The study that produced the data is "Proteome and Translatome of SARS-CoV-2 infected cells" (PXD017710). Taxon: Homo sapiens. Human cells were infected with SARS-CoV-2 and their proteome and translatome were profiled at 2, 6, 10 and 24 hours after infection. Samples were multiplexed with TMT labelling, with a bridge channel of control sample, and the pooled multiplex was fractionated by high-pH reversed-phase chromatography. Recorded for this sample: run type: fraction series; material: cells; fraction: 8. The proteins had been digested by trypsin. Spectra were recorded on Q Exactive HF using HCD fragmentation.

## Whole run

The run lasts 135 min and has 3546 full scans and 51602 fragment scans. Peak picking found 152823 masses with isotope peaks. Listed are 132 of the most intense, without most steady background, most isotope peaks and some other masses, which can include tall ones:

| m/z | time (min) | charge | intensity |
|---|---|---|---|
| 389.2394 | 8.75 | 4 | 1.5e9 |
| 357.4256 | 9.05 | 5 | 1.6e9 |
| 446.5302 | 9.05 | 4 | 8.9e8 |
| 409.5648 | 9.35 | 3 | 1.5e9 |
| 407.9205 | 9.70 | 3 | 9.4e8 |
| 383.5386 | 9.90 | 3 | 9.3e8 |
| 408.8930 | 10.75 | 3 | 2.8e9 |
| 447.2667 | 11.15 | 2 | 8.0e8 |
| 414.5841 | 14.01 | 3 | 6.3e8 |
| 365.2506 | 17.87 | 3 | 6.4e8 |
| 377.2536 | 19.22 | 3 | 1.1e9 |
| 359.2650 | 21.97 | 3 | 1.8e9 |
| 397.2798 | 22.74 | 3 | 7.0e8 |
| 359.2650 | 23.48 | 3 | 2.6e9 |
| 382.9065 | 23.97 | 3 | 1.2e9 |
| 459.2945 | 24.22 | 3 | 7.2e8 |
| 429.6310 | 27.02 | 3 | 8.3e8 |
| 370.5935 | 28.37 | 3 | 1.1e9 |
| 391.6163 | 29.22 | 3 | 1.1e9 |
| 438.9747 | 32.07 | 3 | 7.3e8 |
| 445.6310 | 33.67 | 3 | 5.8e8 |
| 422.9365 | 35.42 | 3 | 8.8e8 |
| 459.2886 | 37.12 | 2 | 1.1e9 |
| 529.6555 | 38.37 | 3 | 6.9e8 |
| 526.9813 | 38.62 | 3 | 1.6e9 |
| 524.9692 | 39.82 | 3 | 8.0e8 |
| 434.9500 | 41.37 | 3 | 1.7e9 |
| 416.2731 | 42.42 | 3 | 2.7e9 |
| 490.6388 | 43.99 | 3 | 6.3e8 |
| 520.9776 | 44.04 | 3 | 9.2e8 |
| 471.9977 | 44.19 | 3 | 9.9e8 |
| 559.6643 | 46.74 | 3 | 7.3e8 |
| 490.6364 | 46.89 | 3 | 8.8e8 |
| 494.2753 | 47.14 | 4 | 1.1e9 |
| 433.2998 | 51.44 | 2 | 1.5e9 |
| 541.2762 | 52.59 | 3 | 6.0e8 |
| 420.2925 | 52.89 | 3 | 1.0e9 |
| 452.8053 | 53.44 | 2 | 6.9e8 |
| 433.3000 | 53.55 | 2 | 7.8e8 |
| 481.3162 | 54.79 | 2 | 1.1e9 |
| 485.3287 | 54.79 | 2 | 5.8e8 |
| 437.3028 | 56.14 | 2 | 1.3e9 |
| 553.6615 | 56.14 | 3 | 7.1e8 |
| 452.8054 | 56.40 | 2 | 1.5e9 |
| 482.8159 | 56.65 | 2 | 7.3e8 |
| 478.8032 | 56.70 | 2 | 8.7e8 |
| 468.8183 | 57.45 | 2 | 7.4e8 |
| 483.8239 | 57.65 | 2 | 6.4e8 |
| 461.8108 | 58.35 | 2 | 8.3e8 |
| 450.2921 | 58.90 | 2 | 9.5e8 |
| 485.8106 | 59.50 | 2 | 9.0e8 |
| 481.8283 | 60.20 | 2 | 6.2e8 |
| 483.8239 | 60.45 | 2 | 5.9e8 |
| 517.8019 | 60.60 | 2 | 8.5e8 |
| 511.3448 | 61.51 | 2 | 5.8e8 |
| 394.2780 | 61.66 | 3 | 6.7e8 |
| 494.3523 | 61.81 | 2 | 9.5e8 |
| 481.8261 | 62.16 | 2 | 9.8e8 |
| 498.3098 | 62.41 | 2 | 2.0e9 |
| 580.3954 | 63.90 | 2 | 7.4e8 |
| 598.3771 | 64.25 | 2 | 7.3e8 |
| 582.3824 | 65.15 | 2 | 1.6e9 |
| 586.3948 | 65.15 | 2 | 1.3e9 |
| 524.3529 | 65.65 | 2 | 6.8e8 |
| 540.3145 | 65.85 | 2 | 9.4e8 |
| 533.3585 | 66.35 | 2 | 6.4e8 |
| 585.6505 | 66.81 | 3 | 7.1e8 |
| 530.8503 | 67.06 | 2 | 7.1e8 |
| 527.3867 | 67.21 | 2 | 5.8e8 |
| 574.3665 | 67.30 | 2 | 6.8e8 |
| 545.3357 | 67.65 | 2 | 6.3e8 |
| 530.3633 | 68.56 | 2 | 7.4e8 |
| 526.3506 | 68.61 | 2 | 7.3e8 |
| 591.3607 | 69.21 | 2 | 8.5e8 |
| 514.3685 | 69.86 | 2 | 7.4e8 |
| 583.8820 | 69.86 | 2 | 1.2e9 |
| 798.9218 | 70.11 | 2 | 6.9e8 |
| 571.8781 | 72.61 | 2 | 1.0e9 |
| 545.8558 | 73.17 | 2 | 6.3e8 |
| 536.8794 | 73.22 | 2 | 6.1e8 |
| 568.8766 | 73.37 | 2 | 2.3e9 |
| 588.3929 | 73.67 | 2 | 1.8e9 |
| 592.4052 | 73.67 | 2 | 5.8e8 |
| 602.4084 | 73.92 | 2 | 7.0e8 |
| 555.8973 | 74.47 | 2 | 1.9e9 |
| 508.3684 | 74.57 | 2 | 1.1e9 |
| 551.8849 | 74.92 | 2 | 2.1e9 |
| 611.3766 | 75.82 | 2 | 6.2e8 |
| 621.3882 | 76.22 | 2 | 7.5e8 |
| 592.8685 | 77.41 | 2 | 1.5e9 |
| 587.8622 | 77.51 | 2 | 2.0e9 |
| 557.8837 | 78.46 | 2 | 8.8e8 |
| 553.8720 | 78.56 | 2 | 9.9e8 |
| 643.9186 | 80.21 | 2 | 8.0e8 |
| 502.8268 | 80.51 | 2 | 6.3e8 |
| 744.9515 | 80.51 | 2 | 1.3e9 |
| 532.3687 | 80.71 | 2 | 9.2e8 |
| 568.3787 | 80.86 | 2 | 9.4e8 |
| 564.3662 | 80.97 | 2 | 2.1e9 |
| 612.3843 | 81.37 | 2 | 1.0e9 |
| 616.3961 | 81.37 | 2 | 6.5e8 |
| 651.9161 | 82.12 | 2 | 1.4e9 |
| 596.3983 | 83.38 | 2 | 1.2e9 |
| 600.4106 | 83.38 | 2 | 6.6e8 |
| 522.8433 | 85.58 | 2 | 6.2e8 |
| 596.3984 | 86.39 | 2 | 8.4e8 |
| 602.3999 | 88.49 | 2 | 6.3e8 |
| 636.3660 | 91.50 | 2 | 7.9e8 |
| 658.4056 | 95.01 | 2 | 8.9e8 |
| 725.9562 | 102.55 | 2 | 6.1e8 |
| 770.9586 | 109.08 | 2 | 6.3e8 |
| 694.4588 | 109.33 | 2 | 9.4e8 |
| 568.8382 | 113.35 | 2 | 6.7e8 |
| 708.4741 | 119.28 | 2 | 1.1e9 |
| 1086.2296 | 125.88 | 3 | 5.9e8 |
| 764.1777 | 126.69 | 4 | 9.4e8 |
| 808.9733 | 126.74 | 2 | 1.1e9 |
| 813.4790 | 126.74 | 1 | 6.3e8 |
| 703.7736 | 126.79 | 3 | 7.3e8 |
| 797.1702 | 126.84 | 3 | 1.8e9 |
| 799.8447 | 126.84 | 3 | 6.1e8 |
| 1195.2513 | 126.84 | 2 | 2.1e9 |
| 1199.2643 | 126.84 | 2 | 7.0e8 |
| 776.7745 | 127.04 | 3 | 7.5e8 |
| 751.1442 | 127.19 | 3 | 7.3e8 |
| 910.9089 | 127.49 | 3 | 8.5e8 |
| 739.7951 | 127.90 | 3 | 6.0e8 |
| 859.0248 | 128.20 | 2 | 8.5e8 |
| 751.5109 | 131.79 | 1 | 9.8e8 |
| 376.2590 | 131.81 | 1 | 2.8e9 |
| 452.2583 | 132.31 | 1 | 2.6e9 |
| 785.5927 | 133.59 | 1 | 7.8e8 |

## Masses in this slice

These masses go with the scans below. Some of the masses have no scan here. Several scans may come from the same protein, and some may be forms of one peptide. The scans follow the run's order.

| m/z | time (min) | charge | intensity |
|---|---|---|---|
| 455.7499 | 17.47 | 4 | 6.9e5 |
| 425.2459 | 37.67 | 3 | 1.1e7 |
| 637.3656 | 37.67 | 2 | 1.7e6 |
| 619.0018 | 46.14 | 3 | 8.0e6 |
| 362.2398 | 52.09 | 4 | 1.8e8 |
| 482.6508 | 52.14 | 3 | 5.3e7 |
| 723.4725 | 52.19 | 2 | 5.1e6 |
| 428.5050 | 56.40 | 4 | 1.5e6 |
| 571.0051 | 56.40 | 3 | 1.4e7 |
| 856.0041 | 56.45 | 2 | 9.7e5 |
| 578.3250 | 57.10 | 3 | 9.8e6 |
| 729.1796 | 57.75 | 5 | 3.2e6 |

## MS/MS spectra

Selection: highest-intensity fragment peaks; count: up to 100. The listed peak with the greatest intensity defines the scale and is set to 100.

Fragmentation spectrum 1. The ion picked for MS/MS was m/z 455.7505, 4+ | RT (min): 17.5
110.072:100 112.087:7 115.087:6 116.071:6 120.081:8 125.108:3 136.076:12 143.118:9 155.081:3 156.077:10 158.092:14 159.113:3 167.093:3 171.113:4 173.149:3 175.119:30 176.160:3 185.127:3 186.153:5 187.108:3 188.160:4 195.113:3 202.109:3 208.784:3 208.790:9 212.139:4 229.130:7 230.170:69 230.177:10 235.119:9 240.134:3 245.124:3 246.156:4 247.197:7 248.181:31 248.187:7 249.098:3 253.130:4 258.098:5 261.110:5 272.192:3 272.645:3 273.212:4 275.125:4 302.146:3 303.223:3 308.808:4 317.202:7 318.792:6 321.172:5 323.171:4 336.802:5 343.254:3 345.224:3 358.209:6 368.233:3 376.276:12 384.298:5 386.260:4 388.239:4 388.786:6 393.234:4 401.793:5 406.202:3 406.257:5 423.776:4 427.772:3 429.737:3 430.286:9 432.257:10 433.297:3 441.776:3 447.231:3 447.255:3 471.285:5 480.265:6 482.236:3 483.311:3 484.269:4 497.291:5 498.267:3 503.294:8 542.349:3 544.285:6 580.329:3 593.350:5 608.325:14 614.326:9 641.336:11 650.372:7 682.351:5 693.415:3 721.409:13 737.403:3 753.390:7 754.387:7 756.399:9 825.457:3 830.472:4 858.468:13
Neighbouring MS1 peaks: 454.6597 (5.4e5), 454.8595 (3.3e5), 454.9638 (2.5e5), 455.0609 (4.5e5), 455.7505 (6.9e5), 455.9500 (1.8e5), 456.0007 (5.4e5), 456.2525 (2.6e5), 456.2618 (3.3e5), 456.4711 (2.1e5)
Ions assigned:
175.119 → y1 +R
246.156 → y2 +A
345.224 → y3 +V
432.257 → y4 +S
503.294 → y5 +A
825.457 → y8 +PPQ
393.234 → b1 +(tmt)-Y
480.265 → b2 +S
608.325 → b3 +Q
721.409 → b4 +I
858.468 → b5 +H
429.737 → b5 2+
498.267 → b6 2+ +H
158.092 → y1-NH3
229.130 → y2-NH3
614.326 → y6-NH3
580.329 → a3
693.415 → a4
830.472 → a5
323.171 → internal PPQ
110.072 → Imm-H
112.087 → Imm-R-NH3
136.076 → Imm-Y
230.170 → whole tag
Interpretation: (tmt)-YSQIHHPPQASVAR
How sure: 0.99
Protein: Erbin (ERBIN, Q96RT1)

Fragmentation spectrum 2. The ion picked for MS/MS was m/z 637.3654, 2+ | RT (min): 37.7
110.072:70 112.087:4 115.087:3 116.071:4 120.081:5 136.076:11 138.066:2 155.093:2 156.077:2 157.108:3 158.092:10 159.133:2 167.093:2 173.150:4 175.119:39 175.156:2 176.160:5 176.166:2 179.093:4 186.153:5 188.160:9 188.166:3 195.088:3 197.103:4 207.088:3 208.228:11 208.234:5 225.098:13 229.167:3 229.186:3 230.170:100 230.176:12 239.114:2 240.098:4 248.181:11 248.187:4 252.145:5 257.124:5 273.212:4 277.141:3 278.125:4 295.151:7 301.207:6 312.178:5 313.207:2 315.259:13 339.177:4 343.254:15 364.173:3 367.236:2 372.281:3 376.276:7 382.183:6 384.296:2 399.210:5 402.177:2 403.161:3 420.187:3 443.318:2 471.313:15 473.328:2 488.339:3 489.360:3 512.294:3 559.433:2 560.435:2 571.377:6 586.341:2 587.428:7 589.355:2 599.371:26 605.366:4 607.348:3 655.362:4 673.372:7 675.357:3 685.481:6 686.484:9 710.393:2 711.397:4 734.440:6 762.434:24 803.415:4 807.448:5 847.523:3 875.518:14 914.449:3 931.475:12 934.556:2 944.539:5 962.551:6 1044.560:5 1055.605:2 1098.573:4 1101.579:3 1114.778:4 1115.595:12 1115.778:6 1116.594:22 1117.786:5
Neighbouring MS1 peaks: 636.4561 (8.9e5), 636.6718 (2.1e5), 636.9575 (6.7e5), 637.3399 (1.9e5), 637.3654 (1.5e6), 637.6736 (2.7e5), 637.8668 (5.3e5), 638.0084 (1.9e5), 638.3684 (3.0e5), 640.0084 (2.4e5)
Ions assigned:
175.119 → y1 +R
312.178 → y2 +H
399.210 → y3 +S
512.294 → y4 +I
675.357 → y5 +Y
803.415 → y6 +Q
931.475 → y7 +Q
343.254 → b1 +(tmt)-I
471.313 → b2 +Q
599.371 → b3 +Q
762.434 → b4 +Y
875.518 → b5 +I
962.551 → b6 +S
157.108 → y1-H2O
158.092 → y1-NH3
295.151 → y2-NH3
382.183 → y3-NH3
914.449 → y7-NH3
944.539 → b6-H2O
315.259 → a1
443.318 → a2
571.377 → a3
734.440 → a4
847.523 → a5
934.556 → a6
197.103 → internal SH-CO
207.088 → internal SH-H2O
225.098 → internal SH
257.124 → internal QQ
420.187 → internal QQY
110.072 → Imm-H
112.087 → Imm-R-NH3
136.076 → Imm-Y
230.170 → whole tag
Interpretation: (tmt)-IQQYISHR
How sure: 0.99
Protein: Endoribonuclease LACTB2 (LACTB2, Q53H82)

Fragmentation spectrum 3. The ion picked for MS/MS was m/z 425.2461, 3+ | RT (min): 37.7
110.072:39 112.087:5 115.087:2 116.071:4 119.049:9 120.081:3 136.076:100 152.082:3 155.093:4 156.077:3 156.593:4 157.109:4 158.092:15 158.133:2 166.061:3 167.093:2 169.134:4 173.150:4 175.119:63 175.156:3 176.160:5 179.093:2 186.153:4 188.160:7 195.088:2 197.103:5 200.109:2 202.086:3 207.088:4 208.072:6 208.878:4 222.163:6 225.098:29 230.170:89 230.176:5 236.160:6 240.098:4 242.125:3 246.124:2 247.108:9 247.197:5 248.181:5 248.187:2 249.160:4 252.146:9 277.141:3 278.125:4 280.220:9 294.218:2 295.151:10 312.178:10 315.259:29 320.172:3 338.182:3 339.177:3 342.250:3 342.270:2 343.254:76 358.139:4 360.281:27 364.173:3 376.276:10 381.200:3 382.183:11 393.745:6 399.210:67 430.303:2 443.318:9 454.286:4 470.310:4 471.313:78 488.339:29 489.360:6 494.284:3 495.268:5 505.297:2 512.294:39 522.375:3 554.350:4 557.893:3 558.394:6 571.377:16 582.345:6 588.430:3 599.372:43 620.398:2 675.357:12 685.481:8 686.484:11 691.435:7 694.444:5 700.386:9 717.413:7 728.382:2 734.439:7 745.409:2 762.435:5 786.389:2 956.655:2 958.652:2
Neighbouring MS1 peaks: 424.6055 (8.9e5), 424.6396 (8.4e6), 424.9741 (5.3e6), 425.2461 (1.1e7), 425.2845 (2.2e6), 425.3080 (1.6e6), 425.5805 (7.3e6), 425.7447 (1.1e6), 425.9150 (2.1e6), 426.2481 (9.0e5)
The same neutral mass as scan 2, in a different charge state and at about the same time. The peaks in common include that scan's b2, b3, b4, y1, y2, y3, y4 and y5.
Ions assigned:
175.119 → y1 +R
312.178 → y2 +H
156.593 → y2 2+
399.210 → y3 +S
200.109 → y3 2+
512.294 → y4 +I
675.357 → y5 +Y
338.182 → y5 2+
343.254 → b1 +(tmt)-I
471.313 → b2 +Q
599.372 → b3 +Q
762.435 → b4 +Y
157.109 → y1-H2O
158.092 → y1-NH3
295.151 → y2-NH3
381.200 → y3-H2O
382.183 → y3-NH3
494.284 → y4-H2O
495.268 → y4-NH3
786.389 → y6-NH3
454.286 → b2-NH3
582.345 → b3-NH3
745.409 → b4-NH3
315.259 → a1
443.318 → a2
571.377 → a3
734.439 → a4
197.103 → internal SH-CO
207.088 → internal SH-H2O
225.098 → internal SH
110.072 → Imm-H
112.087 → Imm-R-NH3
136.076 → Imm-Y
230.170 → whole tag
Interpretation: (tmt)-IQQYISHR
How sure: 0.99
Protein: Endoribonuclease LACTB2 (LACTB2, Q53H82)

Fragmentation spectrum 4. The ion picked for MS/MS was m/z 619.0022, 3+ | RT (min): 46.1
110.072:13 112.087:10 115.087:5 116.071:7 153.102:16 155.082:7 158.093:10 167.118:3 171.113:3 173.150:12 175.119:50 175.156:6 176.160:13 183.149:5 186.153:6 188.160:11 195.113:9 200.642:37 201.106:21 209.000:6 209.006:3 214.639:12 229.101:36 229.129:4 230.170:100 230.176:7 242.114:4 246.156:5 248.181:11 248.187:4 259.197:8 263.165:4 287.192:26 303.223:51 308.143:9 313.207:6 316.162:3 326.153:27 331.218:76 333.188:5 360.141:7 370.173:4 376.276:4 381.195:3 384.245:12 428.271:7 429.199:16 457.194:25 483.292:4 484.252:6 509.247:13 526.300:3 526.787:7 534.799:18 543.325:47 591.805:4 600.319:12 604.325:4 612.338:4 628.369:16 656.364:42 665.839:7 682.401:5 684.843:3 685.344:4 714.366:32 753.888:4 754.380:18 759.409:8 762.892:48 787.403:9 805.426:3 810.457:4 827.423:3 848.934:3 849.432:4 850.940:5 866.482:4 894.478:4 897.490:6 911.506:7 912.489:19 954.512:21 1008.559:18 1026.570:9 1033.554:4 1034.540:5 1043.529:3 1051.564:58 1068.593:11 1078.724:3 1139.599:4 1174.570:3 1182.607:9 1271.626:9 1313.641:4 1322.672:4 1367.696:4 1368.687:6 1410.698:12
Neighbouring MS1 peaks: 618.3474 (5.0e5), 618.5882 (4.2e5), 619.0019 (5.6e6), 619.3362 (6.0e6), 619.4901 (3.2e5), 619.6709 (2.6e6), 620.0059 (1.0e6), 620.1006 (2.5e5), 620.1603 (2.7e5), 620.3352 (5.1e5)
Ions assigned:
175.119 → y1 +R
246.156 → y2 +A
333.188 → y3 +S
543.325 → y5 +PL
1068.593 → y10
534.799 → y10 2+
600.319 → y11 2+ +M
665.839 → y12 2+ +M
714.366 → y13 2+ +P
762.892 → y14 2+ +P
331.218 → b1 +(tmt)-T
428.271 → b2 +P
656.364 → b4 +PM
787.403 → b5 +M
805.426 → b13 2+
158.093 → y1-NH3
229.129 → y2-NH3
316.162 → y3-NH3
526.300 → y5-NH3
682.401 → y6-NH3
810.457 → y7-NH3
897.490 → y8-NH3
954.512 → y9-NH3
1051.564 → y10-NH3
1182.607 → y11-NH3
591.805 → y11-NH3 2+
1313.641 → y12-NH3
1410.698 → y13-NH3
753.888 → y14-H2O 2+
754.380 → y14-NH3 2+
303.223 → a1
628.369 → a4
759.409 → a5
155.082 → internal PG
167.118 → internal PP-CO
195.113 → internal PP
201.106 → internal PM-CO
229.101 → internal PM
242.114 → internal PGS
326.153 → internal PPM
360.141 → internal PMM
370.173 → internal PGSQ
457.194 → internal PPMM
112.087 → Imm-R-NH3
230.170 → whole tag
Interpretation: (tmt)-TPPMMPGSQRPLSAR
How sure: 0.99
Protein: Erbin (ERBIN, Q96RT1)

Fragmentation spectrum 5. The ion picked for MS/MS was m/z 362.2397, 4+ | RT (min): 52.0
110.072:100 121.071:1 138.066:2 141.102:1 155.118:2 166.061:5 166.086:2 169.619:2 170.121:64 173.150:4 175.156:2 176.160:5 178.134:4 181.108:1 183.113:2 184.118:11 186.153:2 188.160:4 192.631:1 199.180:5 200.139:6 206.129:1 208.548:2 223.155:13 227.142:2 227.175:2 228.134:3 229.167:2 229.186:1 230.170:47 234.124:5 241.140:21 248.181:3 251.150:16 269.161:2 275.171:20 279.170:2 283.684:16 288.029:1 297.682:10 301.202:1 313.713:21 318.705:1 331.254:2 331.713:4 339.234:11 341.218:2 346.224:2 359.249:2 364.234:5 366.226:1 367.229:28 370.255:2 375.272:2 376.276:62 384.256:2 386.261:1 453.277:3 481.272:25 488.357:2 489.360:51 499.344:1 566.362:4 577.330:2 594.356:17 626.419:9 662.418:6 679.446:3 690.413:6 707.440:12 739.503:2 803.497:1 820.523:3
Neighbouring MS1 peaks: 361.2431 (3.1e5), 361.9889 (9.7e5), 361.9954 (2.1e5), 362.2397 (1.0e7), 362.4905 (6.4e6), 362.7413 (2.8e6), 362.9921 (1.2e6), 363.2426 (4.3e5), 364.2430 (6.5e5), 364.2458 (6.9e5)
Ions assigned:
376.276 → y1 +K(tmt)
489.360 → y2 +L
626.419 → y3 +H
313.713 → y3 2+
739.503 → y4 +L
370.255 → y4 2+
367.229 → b1 +(tmt)-H
184.118 → b1 2+
481.272 → b2 +N
241.140 → b2 2+
594.356 → b3 +L
297.682 → b3 2+
707.440 → b4 +L
820.523 → b5 +L
359.249 → y1-NH3
577.330 → b3-NH3
690.413 → b4-NH3
803.497 → b5-NH3
339.234 → a1
453.277 → a2
566.362 → a3
679.446 → a4
199.180 → internal LL-CO
200.139 → internal NL-CO
223.155 → internal LH-CO
227.175 → internal LL
228.134 → internal NL
251.150 → internal LH
341.218 → internal NLL
364.234 → internal LLH
110.072 → Imm-H
230.170 → whole tag
Interpretation: (tmt)-HNLLLHLK(tmt)
How sure: 0.99
Protein: Endoribonuclease LACTB2 (LACTB2, Q53H82)

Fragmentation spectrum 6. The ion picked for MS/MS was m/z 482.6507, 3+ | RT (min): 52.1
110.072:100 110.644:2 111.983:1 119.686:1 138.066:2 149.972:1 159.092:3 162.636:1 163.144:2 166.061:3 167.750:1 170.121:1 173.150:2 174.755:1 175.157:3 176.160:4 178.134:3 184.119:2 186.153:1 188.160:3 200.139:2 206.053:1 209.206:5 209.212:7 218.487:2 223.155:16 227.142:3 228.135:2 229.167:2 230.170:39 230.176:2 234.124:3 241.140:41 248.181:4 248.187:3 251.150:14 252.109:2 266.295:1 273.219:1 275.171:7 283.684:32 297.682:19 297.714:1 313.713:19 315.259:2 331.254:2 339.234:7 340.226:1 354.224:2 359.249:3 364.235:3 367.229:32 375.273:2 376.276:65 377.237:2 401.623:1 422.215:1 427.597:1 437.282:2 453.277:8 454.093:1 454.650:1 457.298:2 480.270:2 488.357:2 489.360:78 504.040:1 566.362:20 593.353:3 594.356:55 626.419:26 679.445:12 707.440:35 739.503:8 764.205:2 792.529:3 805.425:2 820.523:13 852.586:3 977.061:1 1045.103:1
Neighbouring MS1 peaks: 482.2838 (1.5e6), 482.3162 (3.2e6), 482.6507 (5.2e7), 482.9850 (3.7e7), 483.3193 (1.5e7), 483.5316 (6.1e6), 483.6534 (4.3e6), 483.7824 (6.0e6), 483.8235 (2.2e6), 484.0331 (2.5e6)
The same neutral mass as scan 5, at another charge and at about the same time. The peaks in common include that scan's b3 2+, b4, b5, y1, y2, y3, y3 2+ and y4.
Ions assigned:
376.276 → y1 +K(tmt)
489.360 → y2 +L
626.419 → y3 +H
313.713 → y3 2+
739.503 → y4 +L
852.586 → y5 +L
367.229 → b1 +(tmt)-H
184.119 → b1 2+
241.140 → b2 2+ +N
594.356 → b3 +L
297.682 → b3 2+
707.440 → b4 +L
354.224 → b4 2+
820.523 → b5 +L
359.249 → y1-NH3
339.234 → a1
453.277 → a2
566.362 → a3
679.445 → a4
792.529 → a5
200.139 → internal NL-CO
223.155 → internal LH-CO
228.135 → internal NL
251.150 → internal LH
364.235 → internal LLH
110.072 → Imm-H
230.170 → whole tag
Interpretation: (tmt)-HNLLLHLK(tmt)
How sure: 0.99
Protein: Endoribonuclease LACTB2 (LACTB2, Q53H82)

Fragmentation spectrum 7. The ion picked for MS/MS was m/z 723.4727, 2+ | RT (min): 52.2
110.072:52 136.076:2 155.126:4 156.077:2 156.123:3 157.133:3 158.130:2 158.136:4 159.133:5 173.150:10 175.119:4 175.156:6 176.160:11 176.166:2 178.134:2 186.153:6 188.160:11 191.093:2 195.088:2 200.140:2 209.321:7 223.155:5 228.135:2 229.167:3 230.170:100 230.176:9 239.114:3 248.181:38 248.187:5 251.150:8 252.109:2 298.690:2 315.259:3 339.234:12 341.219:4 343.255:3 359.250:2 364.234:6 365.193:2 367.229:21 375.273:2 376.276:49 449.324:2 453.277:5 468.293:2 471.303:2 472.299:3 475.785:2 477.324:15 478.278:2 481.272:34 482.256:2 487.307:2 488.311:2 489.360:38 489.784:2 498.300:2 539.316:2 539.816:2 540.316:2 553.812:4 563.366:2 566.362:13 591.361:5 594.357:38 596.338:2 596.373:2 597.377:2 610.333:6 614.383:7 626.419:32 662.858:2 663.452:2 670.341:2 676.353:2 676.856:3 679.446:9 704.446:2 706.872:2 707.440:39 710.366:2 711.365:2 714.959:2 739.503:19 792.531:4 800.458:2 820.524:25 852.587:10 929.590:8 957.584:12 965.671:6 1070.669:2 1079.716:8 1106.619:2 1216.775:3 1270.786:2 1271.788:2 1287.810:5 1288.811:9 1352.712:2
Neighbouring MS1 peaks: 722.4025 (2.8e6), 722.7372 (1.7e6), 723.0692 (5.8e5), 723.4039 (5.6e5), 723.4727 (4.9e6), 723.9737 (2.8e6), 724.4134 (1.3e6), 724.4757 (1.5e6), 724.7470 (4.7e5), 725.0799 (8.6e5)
The same neutral mass as scan 6, in a different charge state and at about the same time. The peaks in common include scan 6's b3, b4, b5, y1, y2, y3, y4 and y5.
Ions assigned:
376.276 → y1 +K(tmt)
489.360 → y2 +L
626.419 → y3 +H
739.503 → y4 +L
852.587 → y5 +L
965.671 → y6 +L
1079.716 → y7 +N
367.229 → b1 +(tmt)-H
481.272 → b2 +N
594.357 → b3 +L
707.440 → b4 +L
820.524 → b5 +L
957.584 → b6 +H
1070.669 → b7 +L
359.250 → y1-NH3
339.234 → a1
453.277 → a2
566.362 → a3
679.446 → a4
792.531 → a5
929.590 → a6
714.959 → prec-NH3 2+
200.140 → internal NL-CO
223.155 → internal LH-CO
228.135 → internal NL
251.150 → internal LH
341.219 → internal NLL
364.234 → internal LLH
110.072 → Imm-H
230.170 → whole tag
Interpretation: (tmt)-HNLLLHLK(tmt)
How sure: 0.99
Protein: Endoribonuclease LACTB2 (LACTB2, Q53H82)

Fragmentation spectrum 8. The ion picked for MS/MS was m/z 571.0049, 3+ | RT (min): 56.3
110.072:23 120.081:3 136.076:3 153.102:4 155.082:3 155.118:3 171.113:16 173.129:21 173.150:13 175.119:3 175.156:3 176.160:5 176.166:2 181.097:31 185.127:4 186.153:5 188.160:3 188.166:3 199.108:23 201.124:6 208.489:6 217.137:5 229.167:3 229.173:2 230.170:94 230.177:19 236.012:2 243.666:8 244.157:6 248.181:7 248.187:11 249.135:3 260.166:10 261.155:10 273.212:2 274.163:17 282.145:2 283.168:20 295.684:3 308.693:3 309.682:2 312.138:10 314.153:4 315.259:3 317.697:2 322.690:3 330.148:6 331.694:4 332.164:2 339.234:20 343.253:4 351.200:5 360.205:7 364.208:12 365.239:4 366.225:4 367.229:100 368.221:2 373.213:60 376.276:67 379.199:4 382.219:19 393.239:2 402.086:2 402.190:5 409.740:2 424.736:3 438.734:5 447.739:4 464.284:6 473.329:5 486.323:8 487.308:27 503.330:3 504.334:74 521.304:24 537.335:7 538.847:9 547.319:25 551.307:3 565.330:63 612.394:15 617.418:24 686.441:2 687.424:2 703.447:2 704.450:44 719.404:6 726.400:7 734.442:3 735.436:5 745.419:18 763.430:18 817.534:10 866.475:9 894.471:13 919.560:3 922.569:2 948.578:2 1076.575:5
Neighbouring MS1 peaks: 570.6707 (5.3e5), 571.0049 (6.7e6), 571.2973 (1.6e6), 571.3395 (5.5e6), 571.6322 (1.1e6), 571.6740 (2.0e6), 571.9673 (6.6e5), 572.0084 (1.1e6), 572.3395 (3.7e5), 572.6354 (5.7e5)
Ions assigned:
376.276 → y1 +K(tmt)
504.334 → y2 +Q
617.418 → y3 +I
704.450 → y4 +S
817.534 → y5 +L
948.578 → y6 +M
367.229 → b1 +(tmt)-H
464.284 → b2 +P
565.330 → b3 +T
283.168 → b3 2+
331.694 → b4 2+ +P
763.430 → b5 +T
382.219 → b5 2+
894.471 → b6 +M
447.739 → b6 2+
486.323 → y2-H2O
487.308 → y2-NH3
244.157 → y2-NH3 2+
686.441 → y4-H2O
687.424 → y4-NH3
547.319 → b3-H2O
274.163 → b3-H2O 2+
322.690 → b4-H2O 2+
745.419 → b5-H2O
373.213 → b5-H2O 2+
438.734 → b6-H2O 2+
1076.575 → b8-H2O
339.234 → a1
537.335 → a3
735.436 → a5
866.475 → a6
171.113 → internal PT-CO
173.129 → internal LS-CO
181.097 → internal PT-H2O
199.108 → internal PT
201.124 → internal LS
312.138 → internal PTM-H2O
314.153 → internal MLS-H2O
330.148 → internal PTM
332.164 → internal MLS
110.072 → Imm-H
230.170 → whole tag
Interpretation: (tmt)-HPTPTMLSIQK(tmt)
How sure: 0.99
Protein: Transcription elongation regulator 1 (TCERG1, O14776)

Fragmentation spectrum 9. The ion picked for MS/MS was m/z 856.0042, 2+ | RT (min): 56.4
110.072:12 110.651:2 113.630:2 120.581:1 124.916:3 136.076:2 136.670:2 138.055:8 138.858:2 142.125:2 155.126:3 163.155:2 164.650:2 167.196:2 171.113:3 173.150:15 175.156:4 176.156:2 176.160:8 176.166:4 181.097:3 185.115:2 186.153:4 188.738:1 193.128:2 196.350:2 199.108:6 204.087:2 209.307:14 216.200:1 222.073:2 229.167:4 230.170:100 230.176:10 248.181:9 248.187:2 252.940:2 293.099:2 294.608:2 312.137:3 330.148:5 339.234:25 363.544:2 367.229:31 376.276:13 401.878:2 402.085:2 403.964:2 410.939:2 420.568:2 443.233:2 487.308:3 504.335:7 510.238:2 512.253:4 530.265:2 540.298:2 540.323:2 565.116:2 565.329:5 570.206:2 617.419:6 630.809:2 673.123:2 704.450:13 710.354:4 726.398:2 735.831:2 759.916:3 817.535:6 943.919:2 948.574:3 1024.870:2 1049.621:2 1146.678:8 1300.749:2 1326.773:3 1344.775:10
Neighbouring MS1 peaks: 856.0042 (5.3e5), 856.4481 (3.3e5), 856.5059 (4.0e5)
The same neutral mass as scan 8, at another charge and at about the same time. The peaks in common include scan 8's b1, b3, y1, y2, y3, y4, y5 and y6.
Ions assigned:
376.276 → y1 +K(tmt)
504.335 → y2 +Q
617.419 → y3 +I
704.450 → y4 +S
817.535 → y5 +L
948.574 → y6 +M
1049.621 → y7 +T
1146.678 → y8 +P
1344.775 → y10 +PT
367.229 → b1 +(tmt)-H
565.329 → b3 +PT
487.308 → y2-NH3
1326.773 → y10-H2O
339.234 → a1
312.137 → internal PTM-H2O
330.148 → internal PTM
443.233 → internal PTML
530.265 → internal PTMLS
110.072 → Imm-H
230.170 → whole tag
Interpretation: (tmt)-HPTPTMLSIQK(tmt)
How sure: 0.99
Protein: Transcription elongation regulator 1 (TCERG1, O14776)

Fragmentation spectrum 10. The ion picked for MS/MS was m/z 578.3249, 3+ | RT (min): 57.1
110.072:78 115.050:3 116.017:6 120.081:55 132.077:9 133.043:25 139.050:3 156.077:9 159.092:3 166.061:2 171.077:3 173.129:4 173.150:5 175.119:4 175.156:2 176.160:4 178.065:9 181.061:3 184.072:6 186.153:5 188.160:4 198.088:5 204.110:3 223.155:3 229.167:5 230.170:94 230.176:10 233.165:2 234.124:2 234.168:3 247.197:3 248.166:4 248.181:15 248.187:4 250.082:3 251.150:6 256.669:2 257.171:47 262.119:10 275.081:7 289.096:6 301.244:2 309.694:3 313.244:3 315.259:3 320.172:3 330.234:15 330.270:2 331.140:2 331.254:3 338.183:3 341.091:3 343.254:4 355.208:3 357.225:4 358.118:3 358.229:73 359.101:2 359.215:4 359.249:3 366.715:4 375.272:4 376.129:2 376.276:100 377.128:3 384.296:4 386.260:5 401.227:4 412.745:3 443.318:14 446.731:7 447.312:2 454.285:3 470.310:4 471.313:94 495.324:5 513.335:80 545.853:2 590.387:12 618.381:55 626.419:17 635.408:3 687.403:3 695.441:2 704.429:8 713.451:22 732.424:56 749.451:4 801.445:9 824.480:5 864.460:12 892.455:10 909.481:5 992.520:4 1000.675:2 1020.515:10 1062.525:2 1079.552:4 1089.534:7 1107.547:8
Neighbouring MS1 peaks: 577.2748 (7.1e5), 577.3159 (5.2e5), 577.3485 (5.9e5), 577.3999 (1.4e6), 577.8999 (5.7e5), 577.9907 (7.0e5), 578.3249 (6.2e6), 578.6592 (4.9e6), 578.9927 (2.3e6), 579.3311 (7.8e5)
Ions assigned:
376.276 → y1 +K(tmt)
513.335 → y2 +H
257.171 → y2 2+
626.419 → y3 +L
713.451 → y4 +S
357.225 → y4 2+
358.229 → b1 +(tmt)-Q
471.313 → b2 +L
618.381 → b3 +F
732.424 → b4 +N
892.455 → b5 +C(cam)
1020.515 → b6 +Q
1107.547 → b7 +S
359.249 → y1-NH3
495.324 → y2-H2O
695.441 → y4-H2O
824.480 → y5-NH3
412.745 → y5-NH3 2+
454.285 → b2-NH3
1089.534 → b7-H2O
330.234 → a1
443.318 → a2
590.387 → a3
704.429 → a4
864.460 → a5
992.520 → a6
1079.552 → a7
223.155 → internal LH-CO
234.124 → internal FN-CO
251.150 → internal LH
262.119 → internal FN
275.081 → internal NC(cam)
289.096 → internal C(cam)Q
320.172 → internal SLH-H2O
338.183 → internal SLH
358.118 → internal C(cam)QS-H2O
376.129 → internal C(cam)QS
110.072 → Imm-H
120.081 → Imm-F
133.043 → Imm-C(cam)
230.170 → whole tag
Interpretation: (tmt)-QLFNC(cam)QSLHK(tmt)
How sure: 0.99
Protein: Erbin (ERBIN, Q96RT1)

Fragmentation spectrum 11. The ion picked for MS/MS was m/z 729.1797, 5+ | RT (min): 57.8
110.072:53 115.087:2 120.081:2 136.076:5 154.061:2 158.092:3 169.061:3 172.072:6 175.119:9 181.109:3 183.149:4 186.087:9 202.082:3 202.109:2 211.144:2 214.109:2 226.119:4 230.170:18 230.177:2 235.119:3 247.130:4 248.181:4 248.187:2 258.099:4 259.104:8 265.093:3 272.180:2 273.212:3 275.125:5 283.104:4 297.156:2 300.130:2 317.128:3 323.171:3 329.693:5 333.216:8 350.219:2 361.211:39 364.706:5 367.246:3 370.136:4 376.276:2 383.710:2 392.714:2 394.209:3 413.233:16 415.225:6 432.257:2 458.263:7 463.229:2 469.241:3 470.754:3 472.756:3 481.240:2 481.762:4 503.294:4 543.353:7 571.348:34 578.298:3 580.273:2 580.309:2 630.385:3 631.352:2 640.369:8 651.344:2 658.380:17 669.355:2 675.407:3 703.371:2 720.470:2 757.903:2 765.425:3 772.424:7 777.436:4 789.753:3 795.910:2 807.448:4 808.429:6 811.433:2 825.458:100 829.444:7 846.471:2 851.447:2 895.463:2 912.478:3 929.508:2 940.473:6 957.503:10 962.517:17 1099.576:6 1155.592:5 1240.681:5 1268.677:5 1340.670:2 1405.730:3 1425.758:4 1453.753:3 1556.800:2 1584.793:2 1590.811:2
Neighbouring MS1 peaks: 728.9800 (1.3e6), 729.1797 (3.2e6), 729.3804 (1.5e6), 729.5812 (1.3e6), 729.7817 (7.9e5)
Ions assigned:
175.119 → y1 +R
432.257 → y4 +SVA
503.294 → y5 +A
631.352 → y6 +Q
364.706 → y7 2+ +P
825.458 → y8 +P
413.233 → y8 2+
962.517 → y9 +H
481.762 → y9 2+
1099.576 → y10 +H
1590.811 → y14
795.910 → y14 2+
789.753 → y21 3+
851.447 → y23 3+ +GQ
361.211 → b1 +(tmt)-M
458.263 → b2 +P
571.348 → b3 +L
658.380 → b4 +S
772.424 → b5 +N
829.444 → b6 +G
957.503 → b7 +Q
158.092 → y1-NH3
807.448 → y8-H2O
808.429 → y8-NH3
472.756 → y9-H2O 2+
640.369 → b4-H2O
811.433 → b6-H2O
940.473 → b7-NH3
333.216 → a1
543.353 → a3
630.385 → a4
929.508 → a7
172.072 → internal NG
183.149 → internal PL-CO
186.087 → internal GQ
202.082 → internal SN
211.144 → internal PL
226.119 → internal QP
235.119 → internal HP
247.130 → internal HH-CO
259.104 → internal SNG
275.125 → internal HH
297.156 → internal PQA
300.130 → internal NGQ
317.128 → internal GQM
323.171 → internal PPQ
367.246 → internal PLR
394.209 → internal PPQA
469.241 → internal PLSNG
481.240 → internal PPQAS
580.309 → internal PPQASV
110.072 → Imm-H
136.076 → Imm-Y
230.170 → whole tag
Interpretation: (tmt)-MPLSNGQMGQPLRPQANYSQIHHPPQASVAR at M+2
How sure: 0.98
Protein: Erbin (ERBIN, Q96RT1)

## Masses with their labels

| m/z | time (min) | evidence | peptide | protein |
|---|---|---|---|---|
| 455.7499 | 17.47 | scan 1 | (tmt)-YSQIHHPPQASVAR | ERBIN |
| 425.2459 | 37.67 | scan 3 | (tmt)-IQQYISHR | LACTB2 |
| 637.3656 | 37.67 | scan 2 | (tmt)-IQQYISHR | LACTB2 |
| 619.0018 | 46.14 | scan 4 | (tmt)-TPPMMPGSQRPLSAR | ERBIN |
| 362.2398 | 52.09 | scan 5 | (tmt)-HNLLLHLK(tmt) | LACTB2 |
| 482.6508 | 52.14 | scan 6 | (tmt)-HNLLLHLK(tmt) | LACTB2 |
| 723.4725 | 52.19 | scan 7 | (tmt)-HNLLLHLK(tmt) | LACTB2 |
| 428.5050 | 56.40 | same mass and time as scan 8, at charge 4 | (tmt)-HPTPTMLSIQK(tmt) | TCERG1 |
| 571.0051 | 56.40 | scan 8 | (tmt)-HPTPTMLSIQK(tmt) | TCERG1 |
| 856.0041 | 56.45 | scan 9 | (tmt)-HPTPTMLSIQK(tmt) | TCERG1 |
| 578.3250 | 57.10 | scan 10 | (tmt)-QLFNC(cam)QSLHK(tmt) | ERBIN |
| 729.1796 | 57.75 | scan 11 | (tmt)-MPLSNGQMGQPLRPQANYSQIHHPPQASVAR at M+2 | ERBIN |

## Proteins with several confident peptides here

- Scans 1, 4, 10 and 11: 4 peptides of Erbin (ERBIN, Q96RT1). These scans cover residues 64-73, 1116-1130 and 1253-1283 of its 1412 residues.
- Scans 2, 3, 5, 6 and 7: 2 peptides of Endoribonuclease LACTB2 (LACTB2, Q53H82). These scans cover residues 210-217 and 259-266 of its 288 residues.